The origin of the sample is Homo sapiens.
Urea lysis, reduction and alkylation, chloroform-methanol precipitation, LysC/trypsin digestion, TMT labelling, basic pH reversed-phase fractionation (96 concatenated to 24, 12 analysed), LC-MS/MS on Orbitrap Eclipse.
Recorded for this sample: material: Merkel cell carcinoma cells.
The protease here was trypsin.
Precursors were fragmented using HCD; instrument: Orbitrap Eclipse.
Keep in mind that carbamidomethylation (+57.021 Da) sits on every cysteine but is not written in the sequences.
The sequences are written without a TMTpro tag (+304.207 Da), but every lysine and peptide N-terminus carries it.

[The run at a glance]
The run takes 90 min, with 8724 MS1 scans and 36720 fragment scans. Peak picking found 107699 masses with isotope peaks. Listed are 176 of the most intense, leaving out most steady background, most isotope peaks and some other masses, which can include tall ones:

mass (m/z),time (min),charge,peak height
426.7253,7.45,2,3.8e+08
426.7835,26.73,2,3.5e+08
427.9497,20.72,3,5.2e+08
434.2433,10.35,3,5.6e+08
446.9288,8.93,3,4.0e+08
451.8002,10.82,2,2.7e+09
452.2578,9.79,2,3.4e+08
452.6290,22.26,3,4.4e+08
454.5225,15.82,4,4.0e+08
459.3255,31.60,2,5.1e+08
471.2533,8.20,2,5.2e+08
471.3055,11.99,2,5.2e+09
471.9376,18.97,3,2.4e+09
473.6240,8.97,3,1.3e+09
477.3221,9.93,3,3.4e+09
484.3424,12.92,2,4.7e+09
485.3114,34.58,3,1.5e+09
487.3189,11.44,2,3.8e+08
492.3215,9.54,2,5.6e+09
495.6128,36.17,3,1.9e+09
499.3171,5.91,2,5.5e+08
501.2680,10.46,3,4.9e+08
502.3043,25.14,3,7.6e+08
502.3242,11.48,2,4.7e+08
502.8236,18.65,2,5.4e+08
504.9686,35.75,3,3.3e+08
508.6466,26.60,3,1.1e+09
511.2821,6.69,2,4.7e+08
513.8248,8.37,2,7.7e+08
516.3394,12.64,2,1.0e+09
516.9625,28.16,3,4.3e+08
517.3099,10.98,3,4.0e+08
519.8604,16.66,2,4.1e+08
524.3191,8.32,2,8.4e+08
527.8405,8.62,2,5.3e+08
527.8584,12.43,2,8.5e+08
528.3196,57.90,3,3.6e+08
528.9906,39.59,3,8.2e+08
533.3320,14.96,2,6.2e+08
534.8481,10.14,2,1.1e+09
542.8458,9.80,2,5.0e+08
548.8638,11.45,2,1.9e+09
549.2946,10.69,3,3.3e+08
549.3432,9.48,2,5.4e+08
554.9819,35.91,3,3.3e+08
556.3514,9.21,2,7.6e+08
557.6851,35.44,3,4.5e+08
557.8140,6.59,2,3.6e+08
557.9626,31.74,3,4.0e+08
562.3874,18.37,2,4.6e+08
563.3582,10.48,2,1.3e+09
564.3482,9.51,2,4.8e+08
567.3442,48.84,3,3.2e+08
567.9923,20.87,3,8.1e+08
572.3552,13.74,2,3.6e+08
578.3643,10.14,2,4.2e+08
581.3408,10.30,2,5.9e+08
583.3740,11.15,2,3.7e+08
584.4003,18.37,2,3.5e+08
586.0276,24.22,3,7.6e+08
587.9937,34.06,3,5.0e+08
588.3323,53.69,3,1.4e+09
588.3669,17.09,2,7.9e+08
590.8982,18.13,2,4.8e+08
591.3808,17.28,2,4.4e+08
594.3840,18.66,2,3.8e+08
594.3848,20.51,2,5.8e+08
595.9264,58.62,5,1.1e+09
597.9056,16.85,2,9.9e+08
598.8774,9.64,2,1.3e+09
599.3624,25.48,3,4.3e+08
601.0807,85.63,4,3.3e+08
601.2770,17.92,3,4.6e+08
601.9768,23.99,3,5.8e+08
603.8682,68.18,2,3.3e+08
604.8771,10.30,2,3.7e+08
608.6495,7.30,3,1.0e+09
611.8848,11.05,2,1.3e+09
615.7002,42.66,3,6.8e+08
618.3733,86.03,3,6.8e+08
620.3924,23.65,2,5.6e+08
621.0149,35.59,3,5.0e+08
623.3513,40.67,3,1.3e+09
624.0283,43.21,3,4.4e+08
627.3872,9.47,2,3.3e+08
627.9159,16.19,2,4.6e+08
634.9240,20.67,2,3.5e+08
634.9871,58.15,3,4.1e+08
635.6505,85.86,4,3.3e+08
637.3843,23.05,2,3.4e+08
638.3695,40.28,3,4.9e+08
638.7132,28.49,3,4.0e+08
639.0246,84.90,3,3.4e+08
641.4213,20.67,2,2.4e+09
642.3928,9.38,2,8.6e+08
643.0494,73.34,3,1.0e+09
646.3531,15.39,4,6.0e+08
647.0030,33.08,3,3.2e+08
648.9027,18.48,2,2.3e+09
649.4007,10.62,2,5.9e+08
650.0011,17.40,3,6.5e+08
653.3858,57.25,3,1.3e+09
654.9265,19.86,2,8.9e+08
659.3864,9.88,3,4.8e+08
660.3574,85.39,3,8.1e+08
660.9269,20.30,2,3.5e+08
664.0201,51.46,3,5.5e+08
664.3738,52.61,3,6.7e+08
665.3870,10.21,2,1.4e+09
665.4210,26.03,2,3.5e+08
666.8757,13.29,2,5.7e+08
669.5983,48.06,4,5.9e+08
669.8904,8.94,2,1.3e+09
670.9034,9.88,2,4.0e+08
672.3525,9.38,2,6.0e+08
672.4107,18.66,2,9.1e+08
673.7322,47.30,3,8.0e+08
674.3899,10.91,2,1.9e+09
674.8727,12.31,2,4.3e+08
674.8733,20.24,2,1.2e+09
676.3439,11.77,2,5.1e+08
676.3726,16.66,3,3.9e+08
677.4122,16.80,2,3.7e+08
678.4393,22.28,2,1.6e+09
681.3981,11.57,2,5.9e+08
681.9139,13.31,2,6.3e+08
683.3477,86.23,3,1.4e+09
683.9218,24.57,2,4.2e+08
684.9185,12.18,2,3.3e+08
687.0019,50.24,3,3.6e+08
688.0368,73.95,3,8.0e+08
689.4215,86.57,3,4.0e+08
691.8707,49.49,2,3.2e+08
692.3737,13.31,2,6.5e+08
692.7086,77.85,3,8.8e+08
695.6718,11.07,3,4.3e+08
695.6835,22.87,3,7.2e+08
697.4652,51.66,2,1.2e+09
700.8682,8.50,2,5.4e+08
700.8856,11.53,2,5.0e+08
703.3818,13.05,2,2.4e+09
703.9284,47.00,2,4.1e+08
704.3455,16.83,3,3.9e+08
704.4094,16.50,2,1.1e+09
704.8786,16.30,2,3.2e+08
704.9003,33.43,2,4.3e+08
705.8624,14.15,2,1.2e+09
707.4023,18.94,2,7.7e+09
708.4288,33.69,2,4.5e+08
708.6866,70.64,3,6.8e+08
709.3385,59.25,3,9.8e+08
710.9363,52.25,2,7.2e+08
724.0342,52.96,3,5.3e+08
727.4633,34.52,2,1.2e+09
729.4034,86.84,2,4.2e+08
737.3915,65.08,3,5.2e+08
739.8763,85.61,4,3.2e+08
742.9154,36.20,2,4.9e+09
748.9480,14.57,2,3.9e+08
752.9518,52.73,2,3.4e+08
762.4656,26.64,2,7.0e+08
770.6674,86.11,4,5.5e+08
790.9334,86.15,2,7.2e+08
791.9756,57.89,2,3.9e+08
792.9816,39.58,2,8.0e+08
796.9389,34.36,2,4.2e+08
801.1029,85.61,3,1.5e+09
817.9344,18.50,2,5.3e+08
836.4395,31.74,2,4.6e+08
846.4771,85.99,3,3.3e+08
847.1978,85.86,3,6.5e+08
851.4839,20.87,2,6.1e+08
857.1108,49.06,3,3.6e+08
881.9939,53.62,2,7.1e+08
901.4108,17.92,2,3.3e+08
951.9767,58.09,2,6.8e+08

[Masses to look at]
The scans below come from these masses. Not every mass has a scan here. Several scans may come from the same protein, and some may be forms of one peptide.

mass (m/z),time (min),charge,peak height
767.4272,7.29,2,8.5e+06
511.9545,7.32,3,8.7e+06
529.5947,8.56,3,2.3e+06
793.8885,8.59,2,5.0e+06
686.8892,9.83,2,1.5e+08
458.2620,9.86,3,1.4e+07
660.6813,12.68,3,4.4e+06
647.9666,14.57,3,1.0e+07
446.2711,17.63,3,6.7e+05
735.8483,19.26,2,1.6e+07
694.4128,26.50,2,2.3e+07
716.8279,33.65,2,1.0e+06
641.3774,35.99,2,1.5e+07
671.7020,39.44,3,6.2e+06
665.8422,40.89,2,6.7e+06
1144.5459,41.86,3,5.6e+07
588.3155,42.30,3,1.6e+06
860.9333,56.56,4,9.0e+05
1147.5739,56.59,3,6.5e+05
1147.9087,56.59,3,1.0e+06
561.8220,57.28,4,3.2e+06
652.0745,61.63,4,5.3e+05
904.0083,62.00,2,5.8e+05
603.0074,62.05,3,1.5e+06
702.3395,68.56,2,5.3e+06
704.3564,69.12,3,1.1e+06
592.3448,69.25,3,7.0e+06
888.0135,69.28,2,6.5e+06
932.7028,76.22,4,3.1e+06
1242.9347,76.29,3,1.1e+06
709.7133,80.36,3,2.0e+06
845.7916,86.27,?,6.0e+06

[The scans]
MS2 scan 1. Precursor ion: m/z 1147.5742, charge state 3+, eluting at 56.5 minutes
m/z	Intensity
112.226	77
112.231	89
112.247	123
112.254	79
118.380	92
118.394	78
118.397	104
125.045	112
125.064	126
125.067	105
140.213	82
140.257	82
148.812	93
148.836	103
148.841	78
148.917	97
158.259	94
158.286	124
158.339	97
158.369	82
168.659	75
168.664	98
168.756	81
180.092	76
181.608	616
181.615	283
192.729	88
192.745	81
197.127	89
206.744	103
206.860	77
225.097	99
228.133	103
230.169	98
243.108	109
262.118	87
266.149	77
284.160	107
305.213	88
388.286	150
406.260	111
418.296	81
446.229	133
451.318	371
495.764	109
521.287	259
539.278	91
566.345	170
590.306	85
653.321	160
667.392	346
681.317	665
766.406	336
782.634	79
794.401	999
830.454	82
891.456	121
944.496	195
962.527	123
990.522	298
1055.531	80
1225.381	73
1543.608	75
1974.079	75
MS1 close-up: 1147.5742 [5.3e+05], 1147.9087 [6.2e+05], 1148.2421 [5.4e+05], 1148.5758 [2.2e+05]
Marked peaks: 197.13 -> int(PV) | 228.13 -> int(NI) | 243.11 -> int(QN) | 262.12 -> int(NF) | 266.15 -> int(PVS-H2O) | 284.16 -> int(PVS) | 305.21 -> cleaved tag | 406.26 -> b1 | 451.32 -> y1 | 521.29 -> b2 | 566.35 -> y2 | 653.32 -> a3 | 667.39 -> y3 | 681.32 -> b3 | 766.41 -> a4 | 794.40 -> b4 | 830.45 -> y4 | 891.46 -> b5 | 944.50 -> y5 | 962.53 -> a6 | 990.52 -> b6 | 1055.53 -> y6-NH3
Matches:
  TDCLPVSSTAQNINFSESIQNYTDK, probability 0.90
Source protein: RecQ-like DNA helicase BLM (BLM, P54132)

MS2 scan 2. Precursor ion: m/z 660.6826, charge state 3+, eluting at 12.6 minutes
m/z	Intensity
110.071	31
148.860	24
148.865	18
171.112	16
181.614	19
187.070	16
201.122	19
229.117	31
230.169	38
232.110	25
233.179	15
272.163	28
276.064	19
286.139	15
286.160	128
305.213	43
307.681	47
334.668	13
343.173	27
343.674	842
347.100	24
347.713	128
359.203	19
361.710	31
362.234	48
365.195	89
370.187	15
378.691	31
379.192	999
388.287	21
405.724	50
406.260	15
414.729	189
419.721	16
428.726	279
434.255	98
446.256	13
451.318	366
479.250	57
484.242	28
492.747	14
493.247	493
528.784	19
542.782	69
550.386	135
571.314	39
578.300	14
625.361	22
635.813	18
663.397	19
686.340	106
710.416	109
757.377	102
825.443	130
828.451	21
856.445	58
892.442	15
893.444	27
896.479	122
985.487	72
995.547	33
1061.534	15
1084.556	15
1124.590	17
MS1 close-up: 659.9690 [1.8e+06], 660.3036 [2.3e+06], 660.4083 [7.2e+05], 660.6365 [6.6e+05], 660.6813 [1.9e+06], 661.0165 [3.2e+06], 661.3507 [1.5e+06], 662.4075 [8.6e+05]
Marked peaks: 110.07 -> H immonium | 171.11 -> int(AV) | 187.07 -> int(DA) | 201.12 -> int(VE-CO) | 229.12 -> int(VE) | 276.06 -> int(DC) | 286.14 -> int(DAV) | 286.16 -> b2++ | 305.21 -> cleaved tag | 334.67 -> b3-H2O++ | 343.67 -> b3++ | 347.10 -> int(ADC) | 370.19 -> b4-H2O++ | 379.19 -> b4++ | 406.26 -> a1 | 419.72 -> b5-H2O++ | 428.73 -> b5++ | 434.26 -> b1 | 451.32 -> y1 | 484.24 -> b6-H2O++ | 493.25 -> b6++ | 542.78 -> b7++ | 550.39 -> y2 | 571.31 -> b2 | 578.30 -> b8++ | 635.81 -> b9++ | 686.34 -> b3 | 710.42 -> y3 | 757.38 -> b4 | 825.44 -> y4 | 828.45 -> a5 | 856.45 -> b5 | 896.48 -> y5 | 985.49 -> b6 | 995.55 -> y6 | 1084.56 -> b7 | 1124.59 -> y7
Matches:
  EHDAVEVADCVK, probability 0.99
Source protein: Centriolar coiled-coil protein of 110 kDa (CCP110, O43303)

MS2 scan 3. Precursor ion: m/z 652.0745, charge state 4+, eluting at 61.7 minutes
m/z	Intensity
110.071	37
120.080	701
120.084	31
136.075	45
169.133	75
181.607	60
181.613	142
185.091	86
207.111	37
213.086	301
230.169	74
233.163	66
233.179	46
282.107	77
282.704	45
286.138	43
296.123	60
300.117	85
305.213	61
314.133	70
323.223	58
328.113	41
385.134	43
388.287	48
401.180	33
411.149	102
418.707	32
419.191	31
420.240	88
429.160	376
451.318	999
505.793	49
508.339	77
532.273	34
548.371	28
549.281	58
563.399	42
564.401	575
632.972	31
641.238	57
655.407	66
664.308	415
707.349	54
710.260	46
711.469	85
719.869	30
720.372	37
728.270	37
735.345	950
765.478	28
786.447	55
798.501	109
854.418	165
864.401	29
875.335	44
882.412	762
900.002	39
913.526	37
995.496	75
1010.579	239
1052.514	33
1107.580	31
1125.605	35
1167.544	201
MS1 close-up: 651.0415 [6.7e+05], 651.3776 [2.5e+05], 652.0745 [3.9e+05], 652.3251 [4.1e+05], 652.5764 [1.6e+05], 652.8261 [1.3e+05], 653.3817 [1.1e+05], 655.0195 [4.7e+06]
Marked peaks: 120.08 -> F immonium | 185.09 -> int(DP-CO) | 213.09 -> int(DP) | 282.11 -> int(PDS-H2O) | 282.70 -> y2++ | 286.14 -> int(LGD) | 296.12 -> int(PDT-H2O) | 300.12 -> int(PDS) | 305.21 -> cleaved tag | 314.13 -> int(PDT) | 328.11 -> int(DPD) | 385.13 -> int(GDPD) | 420.24 -> b1 | 429.16 -> int(DPDT) | 451.32 -> y1 | 505.79 -> y6++ | 549.28 -> b2 | 564.40 -> y2 | 641.24 -> int(PDTDPD) | 664.31 -> b3 | 707.35 -> a4 | 711.47 -> y3 | 719.87 -> y10++ | 720.37 -> y10++ iso1 | 735.35 -> b4 | 798.50 -> y4 | 854.42 -> a5 | 864.40 -> b5-H2O | 882.41 -> b5 | 913.53 -> y5 | 995.50 -> b6 | 1010.58 -> y6 | 1052.51 -> b7 | 1125.61 -> y7 | 1167.54 -> b8
Matches:
  DEDAFLGDPDTDPDSFLK, probability 0.99
Source protein: Glutathione hydrolase 7 (GGT7, Q9UJ14)

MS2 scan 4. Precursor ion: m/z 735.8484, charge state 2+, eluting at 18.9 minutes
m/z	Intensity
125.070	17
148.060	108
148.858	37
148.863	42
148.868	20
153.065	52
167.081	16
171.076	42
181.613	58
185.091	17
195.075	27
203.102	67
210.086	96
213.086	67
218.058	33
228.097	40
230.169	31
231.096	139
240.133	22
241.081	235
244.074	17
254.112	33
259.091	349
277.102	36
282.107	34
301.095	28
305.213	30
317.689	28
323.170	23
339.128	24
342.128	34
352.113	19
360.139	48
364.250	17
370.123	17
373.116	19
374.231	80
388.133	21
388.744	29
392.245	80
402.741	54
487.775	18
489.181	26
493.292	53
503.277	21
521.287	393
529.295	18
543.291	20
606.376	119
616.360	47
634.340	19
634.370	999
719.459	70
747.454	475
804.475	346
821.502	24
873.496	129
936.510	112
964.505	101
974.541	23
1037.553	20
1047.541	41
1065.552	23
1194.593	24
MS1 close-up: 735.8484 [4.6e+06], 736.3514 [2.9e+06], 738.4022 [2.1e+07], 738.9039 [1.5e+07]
Marked peaks: 148.06 -> y1 | 203.10 -> int(TE-CO) | 213.09 -> int(TE-H2O) | 218.06 -> int(GC) | 231.10 -> int(TE) | 259.09 -> y2-H2O | 277.10 -> y2 | 305.21 -> cleaved tag | 342.13 -> int(TEE-H2O) | 360.14 -> int(TEE) | 364.25 -> a1 | 388.13 -> y3-H2O | 392.25 -> b1 | 489.18 -> y4-H2O | 493.29 -> a2 | 503.28 -> b2-H2O | 521.29 -> b2 | 606.38 -> a3 | 616.36 -> b3-H2O | 634.37 -> b3 | 719.46 -> a4 | 747.45 -> b4 | 804.48 -> b5 | 936.51 -> a6 | 964.51 -> b6 | 1037.55 -> a7 | 1047.54 -> b7-H2O | 1065.55 -> b7 | 1194.59 -> b8
Matches:
  SELLGCTEEE, probability 0.99
Source protein: EGF-like repeat and discoidin I-like domain-containing protein 3 (EDIL3, O43854)

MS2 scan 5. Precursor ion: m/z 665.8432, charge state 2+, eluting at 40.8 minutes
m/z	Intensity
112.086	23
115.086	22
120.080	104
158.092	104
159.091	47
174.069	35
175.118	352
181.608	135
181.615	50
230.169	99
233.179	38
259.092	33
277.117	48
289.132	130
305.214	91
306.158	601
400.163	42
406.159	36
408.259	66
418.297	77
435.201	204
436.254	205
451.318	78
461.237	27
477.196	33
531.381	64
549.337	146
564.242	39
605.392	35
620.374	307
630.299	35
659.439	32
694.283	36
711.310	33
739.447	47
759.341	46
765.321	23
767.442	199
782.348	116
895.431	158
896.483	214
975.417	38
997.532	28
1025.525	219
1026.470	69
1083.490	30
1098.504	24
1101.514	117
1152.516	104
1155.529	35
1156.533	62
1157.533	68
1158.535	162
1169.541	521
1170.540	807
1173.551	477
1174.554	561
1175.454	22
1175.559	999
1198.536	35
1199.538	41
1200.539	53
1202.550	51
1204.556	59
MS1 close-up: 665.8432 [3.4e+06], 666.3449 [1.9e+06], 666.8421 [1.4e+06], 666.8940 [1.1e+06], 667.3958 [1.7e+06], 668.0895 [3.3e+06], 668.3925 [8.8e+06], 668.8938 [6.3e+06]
Marked peaks: 112.09 -> R-NH3 immonium | 120.08 -> F immonium | 158.09 -> y1-NH3 | 175.12 -> y1 | 289.13 -> y2-NH3 | 305.21 -> cleaved tag | 306.16 -> y2 | 406.16 -> int(FEE) | 408.26 -> a1 | 435.20 -> y3 | 436.25 -> b1 | 461.24 -> int(LAFE) | 477.20 -> int(AFEE) | 549.34 -> b2 | 564.24 -> y4 | 620.37 -> b3 | 694.28 -> y5-NH3 | 711.31 -> y5 | 739.45 -> a4 | 765.32 -> y6-NH3 | 767.44 -> b4 | 782.35 -> y6 | 895.43 -> y7 | 896.48 -> b5 | 997.53 -> a6 | 1025.53 -> b6
Matches:
  MLAFEEMR, probability 0.99
Source protein: Centriolar coiled-coil protein of 110 kDa (CCP110, O43303)

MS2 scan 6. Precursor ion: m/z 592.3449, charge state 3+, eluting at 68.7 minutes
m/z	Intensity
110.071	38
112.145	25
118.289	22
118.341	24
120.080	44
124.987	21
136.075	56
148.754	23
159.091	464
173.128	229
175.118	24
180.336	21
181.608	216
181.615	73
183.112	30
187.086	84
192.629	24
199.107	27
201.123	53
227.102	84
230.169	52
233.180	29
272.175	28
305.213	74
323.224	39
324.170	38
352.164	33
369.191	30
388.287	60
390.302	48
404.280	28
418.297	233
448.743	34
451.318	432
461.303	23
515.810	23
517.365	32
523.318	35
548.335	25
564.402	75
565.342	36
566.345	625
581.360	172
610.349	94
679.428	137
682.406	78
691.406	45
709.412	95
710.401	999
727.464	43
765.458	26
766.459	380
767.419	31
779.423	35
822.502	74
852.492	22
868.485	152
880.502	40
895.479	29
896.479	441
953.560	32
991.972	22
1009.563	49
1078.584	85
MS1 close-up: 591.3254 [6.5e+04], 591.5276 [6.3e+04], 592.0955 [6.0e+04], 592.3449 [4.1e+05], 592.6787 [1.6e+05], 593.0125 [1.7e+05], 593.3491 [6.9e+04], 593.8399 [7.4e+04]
Marked peaks: 136.08 -> Y immonium | 159.09 -> W immonium | 173.13 -> int(IS-CO) | 183.11 -> int(IS-H2O) | 201.12 -> int(IS) | 305.21 -> cleaved tag | 390.30 -> a1 | 418.30 -> b1 | 451.32 -> y1 | 548.34 -> y2-H2O | 566.35 -> y2 | 581.36 -> b2 | 679.43 -> y3 | 682.41 -> a3 | 710.40 -> b3 | 766.46 -> y4 | 868.49 -> a4 | 896.48 -> b4 | 1009.56 -> b5 | 1078.58 -> b6-H2O
Matches:
  LYEWISIDK, probability 0.99
Source protein: Phosphatidylinositol 3,4,5-trisphosphate 5-phosphatase 2 (INPPL1, O15357)

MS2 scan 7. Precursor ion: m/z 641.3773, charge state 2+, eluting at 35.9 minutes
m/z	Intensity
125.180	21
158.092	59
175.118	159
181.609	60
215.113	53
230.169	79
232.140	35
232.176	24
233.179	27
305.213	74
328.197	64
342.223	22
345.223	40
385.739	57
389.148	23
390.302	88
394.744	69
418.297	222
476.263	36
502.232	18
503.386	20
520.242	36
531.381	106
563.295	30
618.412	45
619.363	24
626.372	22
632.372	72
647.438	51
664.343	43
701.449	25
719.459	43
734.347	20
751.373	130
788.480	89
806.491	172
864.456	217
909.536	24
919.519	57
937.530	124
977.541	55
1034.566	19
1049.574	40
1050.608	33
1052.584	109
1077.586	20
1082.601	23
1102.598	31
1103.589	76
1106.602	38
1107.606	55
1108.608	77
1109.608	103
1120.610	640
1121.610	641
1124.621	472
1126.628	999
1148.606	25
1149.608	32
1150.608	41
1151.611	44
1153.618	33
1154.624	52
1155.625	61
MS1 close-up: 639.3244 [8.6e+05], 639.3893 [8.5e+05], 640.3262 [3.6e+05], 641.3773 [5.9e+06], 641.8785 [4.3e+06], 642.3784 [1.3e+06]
Marked peaks: 158.09 -> y1-NH3 | 175.12 -> y1 | 215.11 -> y2-NH3 | 232.14 -> y2 | 305.21 -> cleaved tag | 328.20 -> y3-NH3 | 345.22 -> y3 | 390.30 -> a1 | 418.30 -> b1 | 476.26 -> y4 | 503.39 -> a2 | 531.38 -> b2 | 563.30 -> y5 | 618.41 -> b3 | 632.37 -> precursor-H2O++ | 664.34 -> y6 | 701.45 -> b4-H2O | 719.46 -> b4 | 734.35 -> y7-NH3 | 751.37 -> y7 | 788.48 -> b5-H2O | 806.49 -> b5 | 864.46 -> y8 | 909.54 -> a6 | 919.52 -> b6-H2O | 937.53 -> b6 | 1050.61 -> b7
Matches:
  LISTSMLGR, probability 0.99
Source protein: Ribonuclease H2 subunit A (RNASEH2A, O75792)

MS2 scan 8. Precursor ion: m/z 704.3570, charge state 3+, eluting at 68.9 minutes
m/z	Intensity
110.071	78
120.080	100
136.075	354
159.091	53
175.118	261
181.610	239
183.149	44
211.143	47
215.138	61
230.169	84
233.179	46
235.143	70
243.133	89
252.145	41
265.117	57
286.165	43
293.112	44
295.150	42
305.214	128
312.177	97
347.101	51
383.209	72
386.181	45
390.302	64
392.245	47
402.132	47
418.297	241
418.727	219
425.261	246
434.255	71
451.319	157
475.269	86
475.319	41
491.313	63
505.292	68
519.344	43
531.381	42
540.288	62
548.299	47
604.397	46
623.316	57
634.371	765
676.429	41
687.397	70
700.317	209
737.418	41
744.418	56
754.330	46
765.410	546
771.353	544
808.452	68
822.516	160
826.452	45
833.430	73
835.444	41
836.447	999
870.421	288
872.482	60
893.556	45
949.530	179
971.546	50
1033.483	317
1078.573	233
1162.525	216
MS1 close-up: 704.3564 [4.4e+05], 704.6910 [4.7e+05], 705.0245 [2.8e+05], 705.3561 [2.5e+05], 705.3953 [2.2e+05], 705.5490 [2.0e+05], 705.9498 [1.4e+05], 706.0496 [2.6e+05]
Marked peaks: 110.07 -> H immonium | 136.08 -> Y immonium | 175.12 -> y1 | 215.14 -> int(LE-CO) | 243.13 -> int(LE) | 265.12 -> int(EY-CO) | 293.11 -> int(EY) | 295.15 -> y2-NH3 | 305.21 -> cleaved tag | 312.18 -> y2 | 347.10 -> int(ACD) | 386.18 -> y6++ | 390.30 -> a1 | 418.30 -> b1 | 425.26 -> y3 | 519.34 -> b2 | 540.29 -> y4 | 634.37 -> b3 | 700.32 -> y5 | 737.42 -> a4 | 754.33 -> y6-NH3 | 765.41 -> b4 | 771.35 -> y6 | 808.45 -> a5 | 836.45 -> b5 | 870.42 -> y7 | 949.53 -> b6 | 1033.48 -> y8 | 1078.57 -> b7 | 1162.53 -> y9
Matches:
  ITDMALEYVACDLHR, probability 0.99
Source protein: F-box/LRR-repeat protein 16 (FBXL16, Q8N461)

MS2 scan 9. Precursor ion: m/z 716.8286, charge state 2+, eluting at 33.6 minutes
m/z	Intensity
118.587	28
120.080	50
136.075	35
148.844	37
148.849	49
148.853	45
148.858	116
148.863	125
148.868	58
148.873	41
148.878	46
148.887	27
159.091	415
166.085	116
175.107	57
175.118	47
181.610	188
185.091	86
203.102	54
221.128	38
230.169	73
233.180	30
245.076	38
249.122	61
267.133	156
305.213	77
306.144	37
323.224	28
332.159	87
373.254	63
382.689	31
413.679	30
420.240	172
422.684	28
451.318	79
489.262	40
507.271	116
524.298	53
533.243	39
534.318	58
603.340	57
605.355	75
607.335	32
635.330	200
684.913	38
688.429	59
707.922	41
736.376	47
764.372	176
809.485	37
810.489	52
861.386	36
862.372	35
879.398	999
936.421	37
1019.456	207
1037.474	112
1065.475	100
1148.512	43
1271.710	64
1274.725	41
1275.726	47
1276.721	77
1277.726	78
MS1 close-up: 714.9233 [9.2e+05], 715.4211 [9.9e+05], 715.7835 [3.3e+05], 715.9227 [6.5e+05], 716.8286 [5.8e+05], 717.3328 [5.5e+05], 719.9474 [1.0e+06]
Marked peaks: 120.08 -> F immonium | 159.09 -> W immonium | 166.09 -> y1 | 175.11 -> int(TT-CO) | 185.09 -> int(TT-H2O) | 203.10 -> int(TT) | 245.08 -> int(ED) | 249.12 -> y2-H2O | 267.13 -> y2 | 305.21 -> cleaved tag | 420.24 -> b1 | 489.26 -> b2-H2O | 507.27 -> b2 | 607.34 -> a3 | 635.33 -> b3 | 736.38 -> a4 | 764.37 -> b4 | 861.39 -> b5-H2O | 862.37 -> b5-NH3 | 879.40 -> b5 | 1065.48 -> b6 | 1148.51 -> b7-H2O
Matches:
  DSQEDWTTF, probability 0.99
Source protein: Phosphatidylinositol 3,4,5-trisphosphate 5-phosphatase 2 (INPPL1, O15357)

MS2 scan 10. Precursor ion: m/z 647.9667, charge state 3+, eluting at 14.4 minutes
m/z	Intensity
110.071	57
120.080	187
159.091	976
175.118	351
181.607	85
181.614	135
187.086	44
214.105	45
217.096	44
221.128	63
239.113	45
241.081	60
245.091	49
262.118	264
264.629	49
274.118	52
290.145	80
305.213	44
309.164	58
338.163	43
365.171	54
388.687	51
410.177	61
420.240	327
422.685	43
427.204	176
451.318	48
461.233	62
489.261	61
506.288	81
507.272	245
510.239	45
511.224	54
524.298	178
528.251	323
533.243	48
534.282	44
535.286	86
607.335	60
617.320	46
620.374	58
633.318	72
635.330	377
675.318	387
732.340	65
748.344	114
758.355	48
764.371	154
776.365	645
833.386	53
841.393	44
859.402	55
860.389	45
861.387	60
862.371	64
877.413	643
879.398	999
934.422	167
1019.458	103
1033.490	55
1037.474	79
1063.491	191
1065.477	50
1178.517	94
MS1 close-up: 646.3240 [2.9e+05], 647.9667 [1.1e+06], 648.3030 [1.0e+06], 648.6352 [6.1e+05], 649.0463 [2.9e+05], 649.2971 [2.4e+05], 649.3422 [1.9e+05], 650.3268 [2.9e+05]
Compared with scan 9, the neutral mass is about 509.24 Da heavier. The peaks in common include that scan's b1, b2, b3, b4, b5 and b6. Moved by the same mass: scan 9's y1 to 675.32 (y5 here), y2 to 776.37 (y6 here).
Marked peaks: 110.07 -> H immonium | 120.08 -> F immonium | 159.09 -> W immonium | 175.12 -> y1 | 214.11 -> y3++ | 239.11 -> int(TH) | 264.63 -> y4++ | 290.15 -> y2 | 305.21 -> cleaved tag | 338.16 -> y5++ | 388.69 -> y6++ | 410.18 -> y3-NH3 | 420.24 -> b1 | 427.20 -> y3 | 489.26 -> b2-H2O | 507.27 -> b2 | 510.24 -> y4-H2O | 511.22 -> y4-NH3 | 528.25 -> y4 | 607.34 -> a3 | 617.32 -> b3-H2O | 635.33 -> b3 | 675.32 -> y5 | 758.36 -> y6-H2O | 764.37 -> b4 | 776.37 -> y6 | 859.40 -> y7-H2O | 860.39 -> y7-NH3 | 861.39 -> b5-H2O | 862.37 -> b5-NH3 | 877.41 -> y7 | 879.40 -> b5 | 1063.49 -> y8 | 1065.48 -> b6 | 1178.52 -> y9
Matches:
  DSQEDWTTFTHDR, probability 0.99
Source protein: Phosphatidylinositol 3,4,5-trisphosphate 5-phosphatase 2 (INPPL1, O15357)

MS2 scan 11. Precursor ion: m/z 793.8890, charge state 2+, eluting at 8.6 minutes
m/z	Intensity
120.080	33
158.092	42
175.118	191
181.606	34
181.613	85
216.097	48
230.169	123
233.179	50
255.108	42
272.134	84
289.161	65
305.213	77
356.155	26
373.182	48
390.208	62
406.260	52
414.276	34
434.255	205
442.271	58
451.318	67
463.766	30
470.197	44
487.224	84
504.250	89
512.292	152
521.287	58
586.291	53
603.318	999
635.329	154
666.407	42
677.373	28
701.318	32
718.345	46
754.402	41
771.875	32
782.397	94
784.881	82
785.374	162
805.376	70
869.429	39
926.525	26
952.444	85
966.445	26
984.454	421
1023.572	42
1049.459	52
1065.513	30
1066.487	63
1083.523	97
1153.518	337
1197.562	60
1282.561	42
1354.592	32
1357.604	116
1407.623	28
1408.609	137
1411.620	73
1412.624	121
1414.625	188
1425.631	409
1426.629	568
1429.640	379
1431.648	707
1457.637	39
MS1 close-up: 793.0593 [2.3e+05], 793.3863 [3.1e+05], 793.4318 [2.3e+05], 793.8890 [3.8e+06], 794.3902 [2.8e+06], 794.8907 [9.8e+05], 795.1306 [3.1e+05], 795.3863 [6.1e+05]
Marked peaks: 120.08 -> F immonium | 158.09 -> y1-NH3 | 175.12 -> y1 | 216.10 -> int(NT) | 272.13 -> y2-NH3 | 289.16 -> y2 | 305.21 -> cleaved tag | 373.18 -> y3-NH3 | 390.21 -> y3 | 406.26 -> a1 | 434.26 -> b1 | 487.22 -> y4-NH3 | 504.25 -> y4 | 521.29 -> b2 | 586.29 -> y5-NH3 | 603.32 -> y5 | 635.33 -> b3 | 701.32 -> y6-NH3 | 718.35 -> y6 | 754.40 -> a4 | 782.40 -> b4 | 784.88 -> precursor-H2O++ | 785.37 -> precursor-NH3++ | 805.38 -> y7 | 869.43 -> b5 | 952.44 -> y8 | 966.45 -> b6-H2O | 984.45 -> b6 | 1049.46 -> y9-NH3 | 1065.51 -> b7-H2O | 1066.49 -> y9 | 1083.52 -> b7 | 1153.52 -> y10 | 1197.56 -> b8
Matches:
  ESNFSDVNTNR, probability 0.99
Source protein: G-protein coupled receptor-associated protein LMBRD2 (LMBRD2, Q68DH5)

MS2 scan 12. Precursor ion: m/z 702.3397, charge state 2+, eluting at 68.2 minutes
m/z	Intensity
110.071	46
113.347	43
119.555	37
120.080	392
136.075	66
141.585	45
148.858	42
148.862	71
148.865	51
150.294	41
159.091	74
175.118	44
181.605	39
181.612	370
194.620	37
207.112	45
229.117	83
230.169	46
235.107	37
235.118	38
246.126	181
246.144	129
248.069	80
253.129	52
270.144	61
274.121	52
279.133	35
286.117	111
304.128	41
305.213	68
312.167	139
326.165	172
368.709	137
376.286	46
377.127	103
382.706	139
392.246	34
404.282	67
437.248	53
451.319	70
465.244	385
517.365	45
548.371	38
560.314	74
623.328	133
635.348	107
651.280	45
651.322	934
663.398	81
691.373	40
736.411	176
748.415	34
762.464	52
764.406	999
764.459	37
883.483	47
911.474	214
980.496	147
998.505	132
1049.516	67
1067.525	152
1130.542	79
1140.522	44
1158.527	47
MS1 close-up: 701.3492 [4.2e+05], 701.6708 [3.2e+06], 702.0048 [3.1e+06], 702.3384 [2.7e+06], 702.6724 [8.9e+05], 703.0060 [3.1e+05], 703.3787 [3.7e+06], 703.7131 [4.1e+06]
Marked peaks: 120.08 -> F immonium | 159.09 -> W immonium | 207.11 -> int(FS-CO) | 229.12 -> y2-NH3 | 235.11 -> int(FS) | 246.13 -> int(CL-CO) | 246.14 -> y2 | 248.07 -> int(SC) | 274.12 -> int(CL) | 305.21 -> cleaved tag | 437.25 -> a1 | 465.24 -> b1 | 623.33 -> a2 | 651.32 -> b2 | 736.41 -> a3 | 764.41 -> b3 | 883.48 -> a4 | 911.47 -> b4 | 980.50 -> b5-H2O | 998.51 -> b5 | 1130.54 -> a6 | 1140.52 -> b6-H2O | 1158.53 -> b6
Matches:
  CWIFSCLN, probability 0.99
Source protein: Bleomycin hydrolase (BLMH, Q13867)

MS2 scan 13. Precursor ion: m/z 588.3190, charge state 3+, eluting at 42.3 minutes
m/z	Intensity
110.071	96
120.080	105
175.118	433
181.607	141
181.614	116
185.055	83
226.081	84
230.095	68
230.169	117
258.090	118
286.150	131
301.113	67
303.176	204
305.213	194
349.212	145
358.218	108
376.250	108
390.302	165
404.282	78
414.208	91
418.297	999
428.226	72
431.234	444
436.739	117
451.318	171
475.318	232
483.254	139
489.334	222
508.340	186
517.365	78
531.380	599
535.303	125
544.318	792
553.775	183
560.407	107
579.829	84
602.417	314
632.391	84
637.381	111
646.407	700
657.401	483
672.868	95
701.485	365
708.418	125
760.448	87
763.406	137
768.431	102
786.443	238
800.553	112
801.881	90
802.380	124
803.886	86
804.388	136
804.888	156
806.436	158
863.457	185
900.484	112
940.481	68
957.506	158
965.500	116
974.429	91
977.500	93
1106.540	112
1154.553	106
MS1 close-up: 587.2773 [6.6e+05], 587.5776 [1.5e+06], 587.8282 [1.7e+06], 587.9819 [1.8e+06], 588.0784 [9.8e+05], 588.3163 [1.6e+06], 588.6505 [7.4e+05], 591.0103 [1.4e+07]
Marked peaks: 175.12 -> y1 | 286.15 -> y2-NH3 | 301.11 -> int(GNE) | 303.18 -> y2 | 305.21 -> cleaved tag | 390.30 -> a1 | 414.21 -> y3-NH3 | 418.30 -> b1 | 431.23 -> y3 | 531.38 -> b2 | 544.32 -> y4 | 646.41 -> b3 | 657.40 -> y5 | 768.43 -> y6-H2O | 786.44 -> y6 | 806.44 -> b4 | 863.46 -> b5 | 900.48 -> y7 | 940.48 -> y8-NH3 | 957.51 -> y8 | 977.50 -> b6 | 1106.54 -> b7
Matches:
  LLDCGNELLQQR, probability 0.99
Source protein: RecQ-like DNA helicase BLM (BLM, P54132)
Another precursor seems to contribute: ALIVVPCAEGK (3+, m/z 589.02): 451.32 -> y1 | 489.33 -> b2 | 508.34 -> y2 | 602.42 -> b3 | 637.38 -> y3 | 701.49 -> b4 | 708.42 -> y4 | 800.55 -> b5 | 965.50 -> y6

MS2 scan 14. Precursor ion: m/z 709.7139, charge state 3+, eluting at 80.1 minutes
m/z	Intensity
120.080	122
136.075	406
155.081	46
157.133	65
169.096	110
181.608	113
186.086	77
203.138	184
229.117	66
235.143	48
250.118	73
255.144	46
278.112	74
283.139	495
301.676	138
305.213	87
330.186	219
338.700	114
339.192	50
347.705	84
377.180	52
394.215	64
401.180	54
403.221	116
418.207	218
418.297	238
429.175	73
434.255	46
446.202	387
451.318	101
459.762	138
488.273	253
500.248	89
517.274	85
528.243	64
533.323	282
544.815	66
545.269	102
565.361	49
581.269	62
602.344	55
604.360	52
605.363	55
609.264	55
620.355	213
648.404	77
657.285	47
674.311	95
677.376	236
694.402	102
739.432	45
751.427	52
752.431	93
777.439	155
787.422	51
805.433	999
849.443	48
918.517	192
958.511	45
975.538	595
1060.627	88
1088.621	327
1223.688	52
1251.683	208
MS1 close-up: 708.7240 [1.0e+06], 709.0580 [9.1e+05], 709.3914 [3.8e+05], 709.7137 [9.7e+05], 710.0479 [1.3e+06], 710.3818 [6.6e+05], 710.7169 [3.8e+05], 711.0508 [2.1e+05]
Marked peaks: 136.08 -> Y immonium | 169.10 -> int(PA) | 186.09 -> int(GQ) | 203.14 -> y2 | 229.12 -> int(VE) | 250.12 -> int(NY-CO) | 278.11 -> int(NY) | 283.14 -> int(PAN) | 305.21 -> cleaved tag | 377.18 -> int(NYV) | 418.30 -> b1 | 446.20 -> int(YPAN) | 533.32 -> b2 | 545.27 -> int(PANYV) | 602.34 -> b3-H2O | 620.36 -> b3 | 674.31 -> int(PANYVE) | 677.38 -> b4 | 777.44 -> a5 | 787.42 -> b5-H2O | 805.43 -> b5 | 918.52 -> b6 | 958.51 -> b7-NH3 | 975.54 -> b7 | 1060.63 -> a8 | 1088.62 -> b8 | 1223.69 -> a9 | 1251.68 -> b9
Matches:
  LDSGQLGLYPANYVEAI, probability 0.99
Source protein: Protein kinase C and casein kinase substrate in neurons protein 1 (PACSIN1, Q9BY11)

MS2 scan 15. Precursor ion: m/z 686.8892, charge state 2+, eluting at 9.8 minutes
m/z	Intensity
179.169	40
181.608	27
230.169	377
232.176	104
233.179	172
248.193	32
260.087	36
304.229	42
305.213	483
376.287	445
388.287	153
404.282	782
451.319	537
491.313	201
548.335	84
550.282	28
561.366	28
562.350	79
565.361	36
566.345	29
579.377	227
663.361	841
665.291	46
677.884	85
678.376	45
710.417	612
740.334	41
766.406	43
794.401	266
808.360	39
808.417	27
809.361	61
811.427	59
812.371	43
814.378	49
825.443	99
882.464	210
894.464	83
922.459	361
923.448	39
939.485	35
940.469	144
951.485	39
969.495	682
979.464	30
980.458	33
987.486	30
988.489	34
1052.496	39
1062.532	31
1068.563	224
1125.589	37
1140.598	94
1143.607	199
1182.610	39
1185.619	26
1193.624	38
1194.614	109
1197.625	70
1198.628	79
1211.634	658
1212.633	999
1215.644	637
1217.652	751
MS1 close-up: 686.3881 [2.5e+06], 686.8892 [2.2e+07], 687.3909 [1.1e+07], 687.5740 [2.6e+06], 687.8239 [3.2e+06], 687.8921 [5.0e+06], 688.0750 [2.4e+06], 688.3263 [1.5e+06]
Marked peaks: 260.09 -> int(SGD) | 305.21 -> cleaved tag | 376.29 -> a1 | 404.28 -> b1 | 451.32 -> y1 | 491.31 -> b2 | 548.34 -> b3 | 561.37 -> y2-H2O | 562.35 -> y2-NH3 | 579.38 -> y2 | 663.36 -> b4 | 677.88 -> precursor-H2O++ | 678.38 -> precursor-NH3++ | 710.42 -> y3 | 766.41 -> a5 | 794.40 -> b5 | 808.42 -> y4-NH3 | 825.44 -> y4 | 882.46 -> y5 | 894.46 -> a6 | 922.46 -> b6 | 951.49 -> y6-H2O | 969.50 -> y6
Matches:
  VSGDMQK, probability 0.99
Source protein: 14 kDa phosphohistidine phosphatase (PHPT1, Q9NRX4)

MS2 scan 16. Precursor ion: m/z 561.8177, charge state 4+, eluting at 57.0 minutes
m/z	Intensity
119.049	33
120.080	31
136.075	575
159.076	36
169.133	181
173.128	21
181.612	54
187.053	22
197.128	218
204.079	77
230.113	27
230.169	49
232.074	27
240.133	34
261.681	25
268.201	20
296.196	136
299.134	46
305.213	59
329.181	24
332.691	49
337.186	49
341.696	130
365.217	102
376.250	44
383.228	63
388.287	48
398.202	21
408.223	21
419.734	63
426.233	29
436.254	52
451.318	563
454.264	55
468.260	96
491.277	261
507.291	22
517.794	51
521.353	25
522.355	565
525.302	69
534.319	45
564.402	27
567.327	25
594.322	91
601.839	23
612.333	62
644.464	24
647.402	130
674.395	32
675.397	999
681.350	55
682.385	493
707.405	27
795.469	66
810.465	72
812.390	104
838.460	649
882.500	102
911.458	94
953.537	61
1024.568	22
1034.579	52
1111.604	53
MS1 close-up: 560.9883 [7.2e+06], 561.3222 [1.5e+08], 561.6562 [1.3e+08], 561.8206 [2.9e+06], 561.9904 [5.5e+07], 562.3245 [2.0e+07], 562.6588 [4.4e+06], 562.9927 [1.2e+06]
Marked peaks: 136.08 -> Y immonium | 159.08 -> int(SA) | 169.13 -> int(PV-CO) | 197.13 -> int(PV) | 204.08 -> int(CA-CO) | 230.11 -> int(SAA) | 232.07 -> int(CA) | 261.68 -> y2++ | 296.20 -> int(PVV) | 305.21 -> cleaved tag | 329.18 -> int(VSAA) | 341.70 -> y3++ | 376.25 -> b1 | 383.23 -> int(PVVS) | 451.32 -> y1 | 454.26 -> int(PVVSA) | 491.28 -> b2 | 522.36 -> y2 | 525.30 -> int(PVVSAA) | 534.32 -> a3 | 647.40 -> a4 | 675.40 -> b4 | 682.39 -> y3 | 795.47 -> y4 | 810.47 -> a5 | 838.46 -> b5 | 882.50 -> y5 | 953.54 -> y6 | 1024.57 -> y7 | 1034.58 -> b7 | 1111.60 -> y8
Matches:
  ADALYPVVSAASICAK, probability 0.99
Source protein: Ribonuclease H2 subunit A (RNASEH2A, O75792)

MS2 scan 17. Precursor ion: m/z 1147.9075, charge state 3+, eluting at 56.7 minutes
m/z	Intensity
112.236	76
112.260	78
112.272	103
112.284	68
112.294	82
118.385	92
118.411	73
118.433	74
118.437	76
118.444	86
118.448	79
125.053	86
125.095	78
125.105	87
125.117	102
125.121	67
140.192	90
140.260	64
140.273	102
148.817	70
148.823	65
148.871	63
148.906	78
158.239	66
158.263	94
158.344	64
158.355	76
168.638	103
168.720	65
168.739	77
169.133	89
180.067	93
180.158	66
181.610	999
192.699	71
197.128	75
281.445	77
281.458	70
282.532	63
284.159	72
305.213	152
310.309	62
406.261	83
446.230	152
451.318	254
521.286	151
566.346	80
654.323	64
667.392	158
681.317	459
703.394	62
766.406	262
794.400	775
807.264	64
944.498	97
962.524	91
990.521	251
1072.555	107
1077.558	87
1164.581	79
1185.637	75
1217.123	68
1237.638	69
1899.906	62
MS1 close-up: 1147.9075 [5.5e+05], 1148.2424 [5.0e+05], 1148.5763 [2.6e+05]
Marked peaks: 284.16 -> int(PVS) | 305.21 -> cleaved tag | 406.26 -> b1 | 451.32 -> y1 | 521.29 -> b2 | 566.35 -> y2 | 667.39 -> y3 | 681.32 -> b3 | 766.41 -> a4 | 794.40 -> b4 | 944.50 -> y5 | 962.52 -> a6 | 990.52 -> b6 | 1072.56 -> y6 | 1077.56 -> b7 | 1164.58 -> b8 | 1185.64 -> y7
Matches:
  TDCLPVSSTAQNINFSESIQNYTDK with an M+1 precursor, probability 0.95
Source protein: RecQ-like DNA helicase BLM (BLM, P54132)

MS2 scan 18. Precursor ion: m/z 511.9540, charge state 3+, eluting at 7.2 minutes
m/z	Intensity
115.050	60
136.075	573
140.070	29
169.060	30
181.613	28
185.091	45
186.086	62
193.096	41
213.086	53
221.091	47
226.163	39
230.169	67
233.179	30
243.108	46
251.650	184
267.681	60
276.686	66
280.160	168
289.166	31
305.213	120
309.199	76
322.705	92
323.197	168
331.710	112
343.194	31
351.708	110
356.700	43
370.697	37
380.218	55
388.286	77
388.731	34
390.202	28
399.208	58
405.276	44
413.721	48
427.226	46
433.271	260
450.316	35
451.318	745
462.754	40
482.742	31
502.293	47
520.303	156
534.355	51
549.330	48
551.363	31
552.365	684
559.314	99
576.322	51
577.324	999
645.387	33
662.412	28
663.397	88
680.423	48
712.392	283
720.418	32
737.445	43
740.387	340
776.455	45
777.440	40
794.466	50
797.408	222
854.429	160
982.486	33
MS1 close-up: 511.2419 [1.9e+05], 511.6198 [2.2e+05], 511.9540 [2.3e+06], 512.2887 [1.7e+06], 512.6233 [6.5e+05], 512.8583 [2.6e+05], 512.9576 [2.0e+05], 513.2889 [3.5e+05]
Marked peaks: 115.05 -> int(GG) | 136.08 -> Y immonium | 186.09 -> int(GQ) | 193.10 -> int(GY-CO) | 221.09 -> int(GY) | 226.16 -> y1++ | 243.11 -> int(GGQ) | 267.68 -> y2-H2O++ | 276.69 -> y2++ | 305.21 -> cleaved tag | 331.71 -> y3-H2O++ | 388.73 -> y5-H2O++ | 405.28 -> a1 | 433.27 -> b1 | 451.32 -> y1 | 502.29 -> b2-H2O | 520.30 -> b2 | 534.36 -> y2-H2O | 549.33 -> a3 | 552.37 -> y2 | 559.31 -> b3-H2O | 577.32 -> b3 | 662.41 -> y3-H2O | 663.40 -> y3-NH3 | 680.42 -> y3 | 712.39 -> a4 | 720.42 -> y4-NH3 | 737.45 -> y4 | 740.39 -> b4 | 776.46 -> y5-H2O | 777.44 -> y5-NH3 | 794.47 -> y5 | 797.41 -> b5 | 854.43 -> b6 | 982.49 -> b7
Matches:
  QSGYGGQTK, probability 0.99
Source protein: Large ribosomal subunit protein eL42 (RPL36A, P83881) (or a close relative)

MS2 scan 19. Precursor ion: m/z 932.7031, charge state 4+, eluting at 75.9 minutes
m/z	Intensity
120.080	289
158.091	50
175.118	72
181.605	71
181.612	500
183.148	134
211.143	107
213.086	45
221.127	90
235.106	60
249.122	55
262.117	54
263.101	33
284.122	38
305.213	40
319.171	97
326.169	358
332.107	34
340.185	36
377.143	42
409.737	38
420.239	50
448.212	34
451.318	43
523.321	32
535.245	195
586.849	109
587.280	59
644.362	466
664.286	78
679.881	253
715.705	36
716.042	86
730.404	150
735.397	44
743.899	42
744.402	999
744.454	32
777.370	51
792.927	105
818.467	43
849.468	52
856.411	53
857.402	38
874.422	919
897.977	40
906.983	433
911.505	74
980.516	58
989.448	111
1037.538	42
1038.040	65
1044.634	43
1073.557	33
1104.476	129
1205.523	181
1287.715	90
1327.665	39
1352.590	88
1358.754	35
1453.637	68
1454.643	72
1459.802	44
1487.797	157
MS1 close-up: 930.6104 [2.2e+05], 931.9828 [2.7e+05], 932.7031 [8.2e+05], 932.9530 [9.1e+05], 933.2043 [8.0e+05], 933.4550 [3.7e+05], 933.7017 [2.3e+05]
Marked peaks: 120.08 -> F immonium | 158.09 -> y1-NH3 | 175.12 -> y1 | 183.15 -> int(PL-CO) | 211.14 -> int(PL) | 213.09 -> int(DP) | 221.13 -> int(TF-CO) | 235.11 -> int(DF-CO) | 249.12 -> int(TF) | 262.12 -> int(FN) | 263.10 -> int(DF) | 305.21 -> cleaved tag | 319.17 -> y3 | 326.17 -> int(PLD) | 332.11 -> int(TDD) | 340.19 -> int(EPL) | 377.14 -> int(DFN) | 409.74 -> b4++ | 420.24 -> b1 | 448.21 -> y4 | 535.25 -> y5 | 586.85 -> b7++ | 587.28 -> int(PLDFN) | 644.36 -> b8++ | 664.29 -> y6 | 679.88 -> b9++ | 735.40 -> b10-H2O++ | 744.40 -> b10++ | 777.37 -> y7 | 792.93 -> b11++ | 818.47 -> b4 | 849.47 -> b12++ | 856.41 -> y8-H2O | 857.40 -> y8-NH3 | 874.42 -> y8 | 897.98 -> b13-H2O++ | 906.98 -> b13++ | 980.52 -> b14++ | 989.45 -> y9 | 1037.54 -> b15++ | 1038.04 -> b15++ iso1 | 1044.63 -> b6 | 1104.48 -> y10 | 1205.52 -> y11 | 1287.72 -> b8 | 1352.59 -> y12 | 1358.75 -> b9 | 1453.64 -> y13 | 1454.64 -> y13 iso1 | 1459.80 -> a10 | 1487.80 -> b10
Matches:
  DRIELLQDAEPLDFNAETFTDDPLESESGR with an M+1 precursor, probability 0.98
Source protein: G-protein coupled receptor-associated protein LMBRD2 (LMBRD2, Q68DH5)

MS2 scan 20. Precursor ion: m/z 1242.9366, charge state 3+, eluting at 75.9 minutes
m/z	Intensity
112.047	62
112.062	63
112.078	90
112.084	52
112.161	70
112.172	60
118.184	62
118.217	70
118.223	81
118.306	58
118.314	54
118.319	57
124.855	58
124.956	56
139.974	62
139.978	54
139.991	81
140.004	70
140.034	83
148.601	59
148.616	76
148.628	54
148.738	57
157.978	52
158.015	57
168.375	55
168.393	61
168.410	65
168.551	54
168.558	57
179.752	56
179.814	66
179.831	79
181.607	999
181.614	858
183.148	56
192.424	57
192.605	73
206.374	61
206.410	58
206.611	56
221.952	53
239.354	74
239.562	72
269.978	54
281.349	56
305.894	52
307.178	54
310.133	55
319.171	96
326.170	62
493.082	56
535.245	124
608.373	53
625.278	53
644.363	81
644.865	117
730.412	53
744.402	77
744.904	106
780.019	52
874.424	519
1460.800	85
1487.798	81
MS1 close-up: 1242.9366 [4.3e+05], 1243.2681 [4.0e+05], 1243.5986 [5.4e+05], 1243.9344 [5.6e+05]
Marked peaks: 319.17 -> y3 | 535.25 -> y5 | 644.36 -> b8++ | 644.87 -> b8++ iso1 | 744.40 -> b10++ | 744.90 -> b10++ iso1 | 874.42 -> y8 | 1487.80 -> b10
Matches:
  DRIELLQDAEPLDFNAETFTDDPLESESGR, probability 0.60
  none of these, probability 0.40
Source protein: G-protein coupled receptor-associated protein LMBRD2 (LMBRD2, Q68DH5), if the peptide is right

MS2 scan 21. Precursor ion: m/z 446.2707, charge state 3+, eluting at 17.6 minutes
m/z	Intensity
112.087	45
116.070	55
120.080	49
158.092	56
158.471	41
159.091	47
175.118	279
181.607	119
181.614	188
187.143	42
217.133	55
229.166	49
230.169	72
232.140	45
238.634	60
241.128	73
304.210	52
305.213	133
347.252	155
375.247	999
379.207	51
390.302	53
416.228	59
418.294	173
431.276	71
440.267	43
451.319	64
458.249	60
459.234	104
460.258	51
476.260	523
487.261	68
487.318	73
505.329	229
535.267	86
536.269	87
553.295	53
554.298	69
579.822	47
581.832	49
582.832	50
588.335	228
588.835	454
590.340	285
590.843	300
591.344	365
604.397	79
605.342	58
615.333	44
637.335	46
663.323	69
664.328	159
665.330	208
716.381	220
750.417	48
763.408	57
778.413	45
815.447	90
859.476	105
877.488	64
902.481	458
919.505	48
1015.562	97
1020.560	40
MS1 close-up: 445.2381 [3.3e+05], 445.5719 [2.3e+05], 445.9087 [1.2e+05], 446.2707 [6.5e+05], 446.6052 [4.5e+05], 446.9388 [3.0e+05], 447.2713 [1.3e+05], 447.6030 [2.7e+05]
Marked peaks: 112.09 -> R-NH3 immonium | 120.08 -> F immonium | 158.09 -> y1-NH3 | 175.12 -> y1 | 232.14 -> y2 | 238.63 -> y4++ | 305.21 -> cleaved tag | 379.21 -> y3 | 390.30 -> a1 | 418.29 -> b1 | 431.28 -> b5++ | 440.27 -> precursor-H2O+++ | 458.25 -> y4-H2O | 459.23 -> y4-NH3 | 460.26 -> y8++ | 476.26 -> y4 | 487.32 -> b2-H2O | 505.33 -> b2 | 604.40 -> b3 | 615.33 -> y5-NH3 | 716.38 -> y6-NH3 | 815.45 -> y7-NH3 | 902.48 -> y8-NH3 | 919.51 -> y8
Matches:
  LSVTRPFGR, probability 0.99
Source protein: Centriolar coiled-coil protein of 110 kDa (CCP110, O43303)

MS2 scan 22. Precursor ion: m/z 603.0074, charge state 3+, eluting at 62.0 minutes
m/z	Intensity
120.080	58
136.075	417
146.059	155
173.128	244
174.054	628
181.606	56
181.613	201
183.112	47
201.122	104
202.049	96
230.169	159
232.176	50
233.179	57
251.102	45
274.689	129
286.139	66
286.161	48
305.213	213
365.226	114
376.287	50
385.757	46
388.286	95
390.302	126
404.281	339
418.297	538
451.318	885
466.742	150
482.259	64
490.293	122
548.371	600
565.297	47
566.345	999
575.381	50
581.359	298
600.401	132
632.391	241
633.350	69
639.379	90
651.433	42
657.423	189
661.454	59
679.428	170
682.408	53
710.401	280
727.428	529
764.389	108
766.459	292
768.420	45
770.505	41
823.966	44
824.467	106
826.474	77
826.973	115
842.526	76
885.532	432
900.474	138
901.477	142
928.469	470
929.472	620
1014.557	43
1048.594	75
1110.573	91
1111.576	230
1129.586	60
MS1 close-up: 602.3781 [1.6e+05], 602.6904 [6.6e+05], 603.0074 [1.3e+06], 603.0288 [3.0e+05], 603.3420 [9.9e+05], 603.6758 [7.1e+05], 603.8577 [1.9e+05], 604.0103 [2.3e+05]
Against scan 6, this peptide measures about 31.99 Da heavier. Shared peaks include scan 6's b1, b2, b3, y1, y2, y3 and y4. Shifted by that mass: that scan's b4 to 928.47.
Marked peaks: 136.08 -> Y immonium | 305.21 -> cleaved tag | 390.30 -> a1 | 418.30 -> b1 | 451.32 -> y1 | 566.35 -> y2 | 581.36 -> b2 | 679.43 -> y3 | 682.41 -> a3 | 710.40 -> b3 | 766.46 -> y4 | 900.47 -> a4 | 901.48 -> a4 iso1 | 928.47 -> b4 | 1110.57 -> b6-H2O
Matches:
  LYEW(diox)ISIDK, probability 0.90
Source protein: Phosphatidylinositol 3,4,5-trisphosphate 5-phosphatase 2 (INPPL1, O15357)

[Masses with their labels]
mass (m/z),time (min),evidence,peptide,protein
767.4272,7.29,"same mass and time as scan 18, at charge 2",QSGYGGQTK,RPL36A (or a close relative)
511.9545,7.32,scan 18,QSGYGGQTK,RPL36A (or a close relative)
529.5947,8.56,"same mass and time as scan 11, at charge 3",ESNFSDVNTNR,LMBRD2
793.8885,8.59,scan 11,ESNFSDVNTNR,LMBRD2
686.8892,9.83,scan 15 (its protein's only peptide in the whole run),VSGDMQK,PHPT1 (rests on one peptide)
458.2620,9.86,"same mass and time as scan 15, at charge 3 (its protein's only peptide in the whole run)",VSGDMQK,PHPT1 (rests on one peptide)
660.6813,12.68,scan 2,EHDAVEVADCVK,CCP110
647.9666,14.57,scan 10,DSQEDWTTFTHDR,INPPL1
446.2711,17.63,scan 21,LSVTRPFGR,CCP110
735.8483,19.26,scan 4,SELLGCTEEE,EDIL3
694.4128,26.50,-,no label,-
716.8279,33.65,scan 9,DSQEDWTTF,INPPL1
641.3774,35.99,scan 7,LISTSMLGR,RNASEH2A
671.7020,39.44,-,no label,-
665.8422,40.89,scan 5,MLAFEEMR,CCP110
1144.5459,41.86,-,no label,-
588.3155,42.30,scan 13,LLDCGNELLQQR,BLM
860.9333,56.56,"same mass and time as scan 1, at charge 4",TDCLPVSSTAQNINFSESIQNYTDK,BLM
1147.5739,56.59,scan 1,TDCLPVSSTAQNINFSESIQNYTDK,BLM
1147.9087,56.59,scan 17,TDCLPVSSTAQNINFSESIQNYTDK with an M+1 precursor,BLM
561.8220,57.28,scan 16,ADALYPVVSAASICAK,RNASEH2A
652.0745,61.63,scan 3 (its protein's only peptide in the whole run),DEDAFLGDPDTDPDSFLK,GGT7 (rests on one peptide)
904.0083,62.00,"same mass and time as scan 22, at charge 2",LYEW(diox)ISIDK,INPPL1
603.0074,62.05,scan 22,LYEW(diox)ISIDK,INPPL1
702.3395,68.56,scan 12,CWIFSCLN,BLMH
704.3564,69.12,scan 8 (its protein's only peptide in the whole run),ITDMALEYVACDLHR,FBXL16 (rests on one peptide)
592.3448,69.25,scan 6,LYEWISIDK,INPPL1
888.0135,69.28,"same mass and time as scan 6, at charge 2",LYEWISIDK,INPPL1
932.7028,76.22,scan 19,DRIELLQDAEPLDFNAETFTDDPLESESGR with an M+1 precursor,LMBRD2
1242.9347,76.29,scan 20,DRIELLQDAEPLDFNAETFTDDPLESESGR (uncertain),"LMBRD2, if the peptide is right"
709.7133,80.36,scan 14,LDSGQLGLYPANYVEAI,PACSIN1
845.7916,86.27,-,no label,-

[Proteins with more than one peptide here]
- Scans 1, 13 and 17: 2 peptides of RecQ-like DNA helicase BLM (BLM, P54132). These scans cover residues 393-404 and 605-629 of its 1417 residues.
- Scans 2, 5 and 21: 3 peptides of Centriolar coiled-coil protein of 110 kDa (CCP110, O43303). These scans cover residues 264-275, 649-656 and 774-782 of its 1012 residues.
- Scans 6, 9, 10 and 22: 3 peptides of Phosphatidylinositol 3,4,5-trisphosphate 5-phosphatase 2 (INPPL1, O15357). These scans cover residues 351-363 and 885-893 of its 1258 residues.
- Scans 7 and 16: 2 peptides of Ribonuclease H2 subunit A (RNASEH2A, O75792). These scans cover residues 100-108 and 168-183 of its 299 residues.
- Scans 11 and 19: 2 peptides of G-protein coupled receptor-associated protein LMBRD2 (LMBRD2, Q68DH5). These scans cover residues 622-632 and 647-676 of its 695 residues. Scan 20 may belong here too.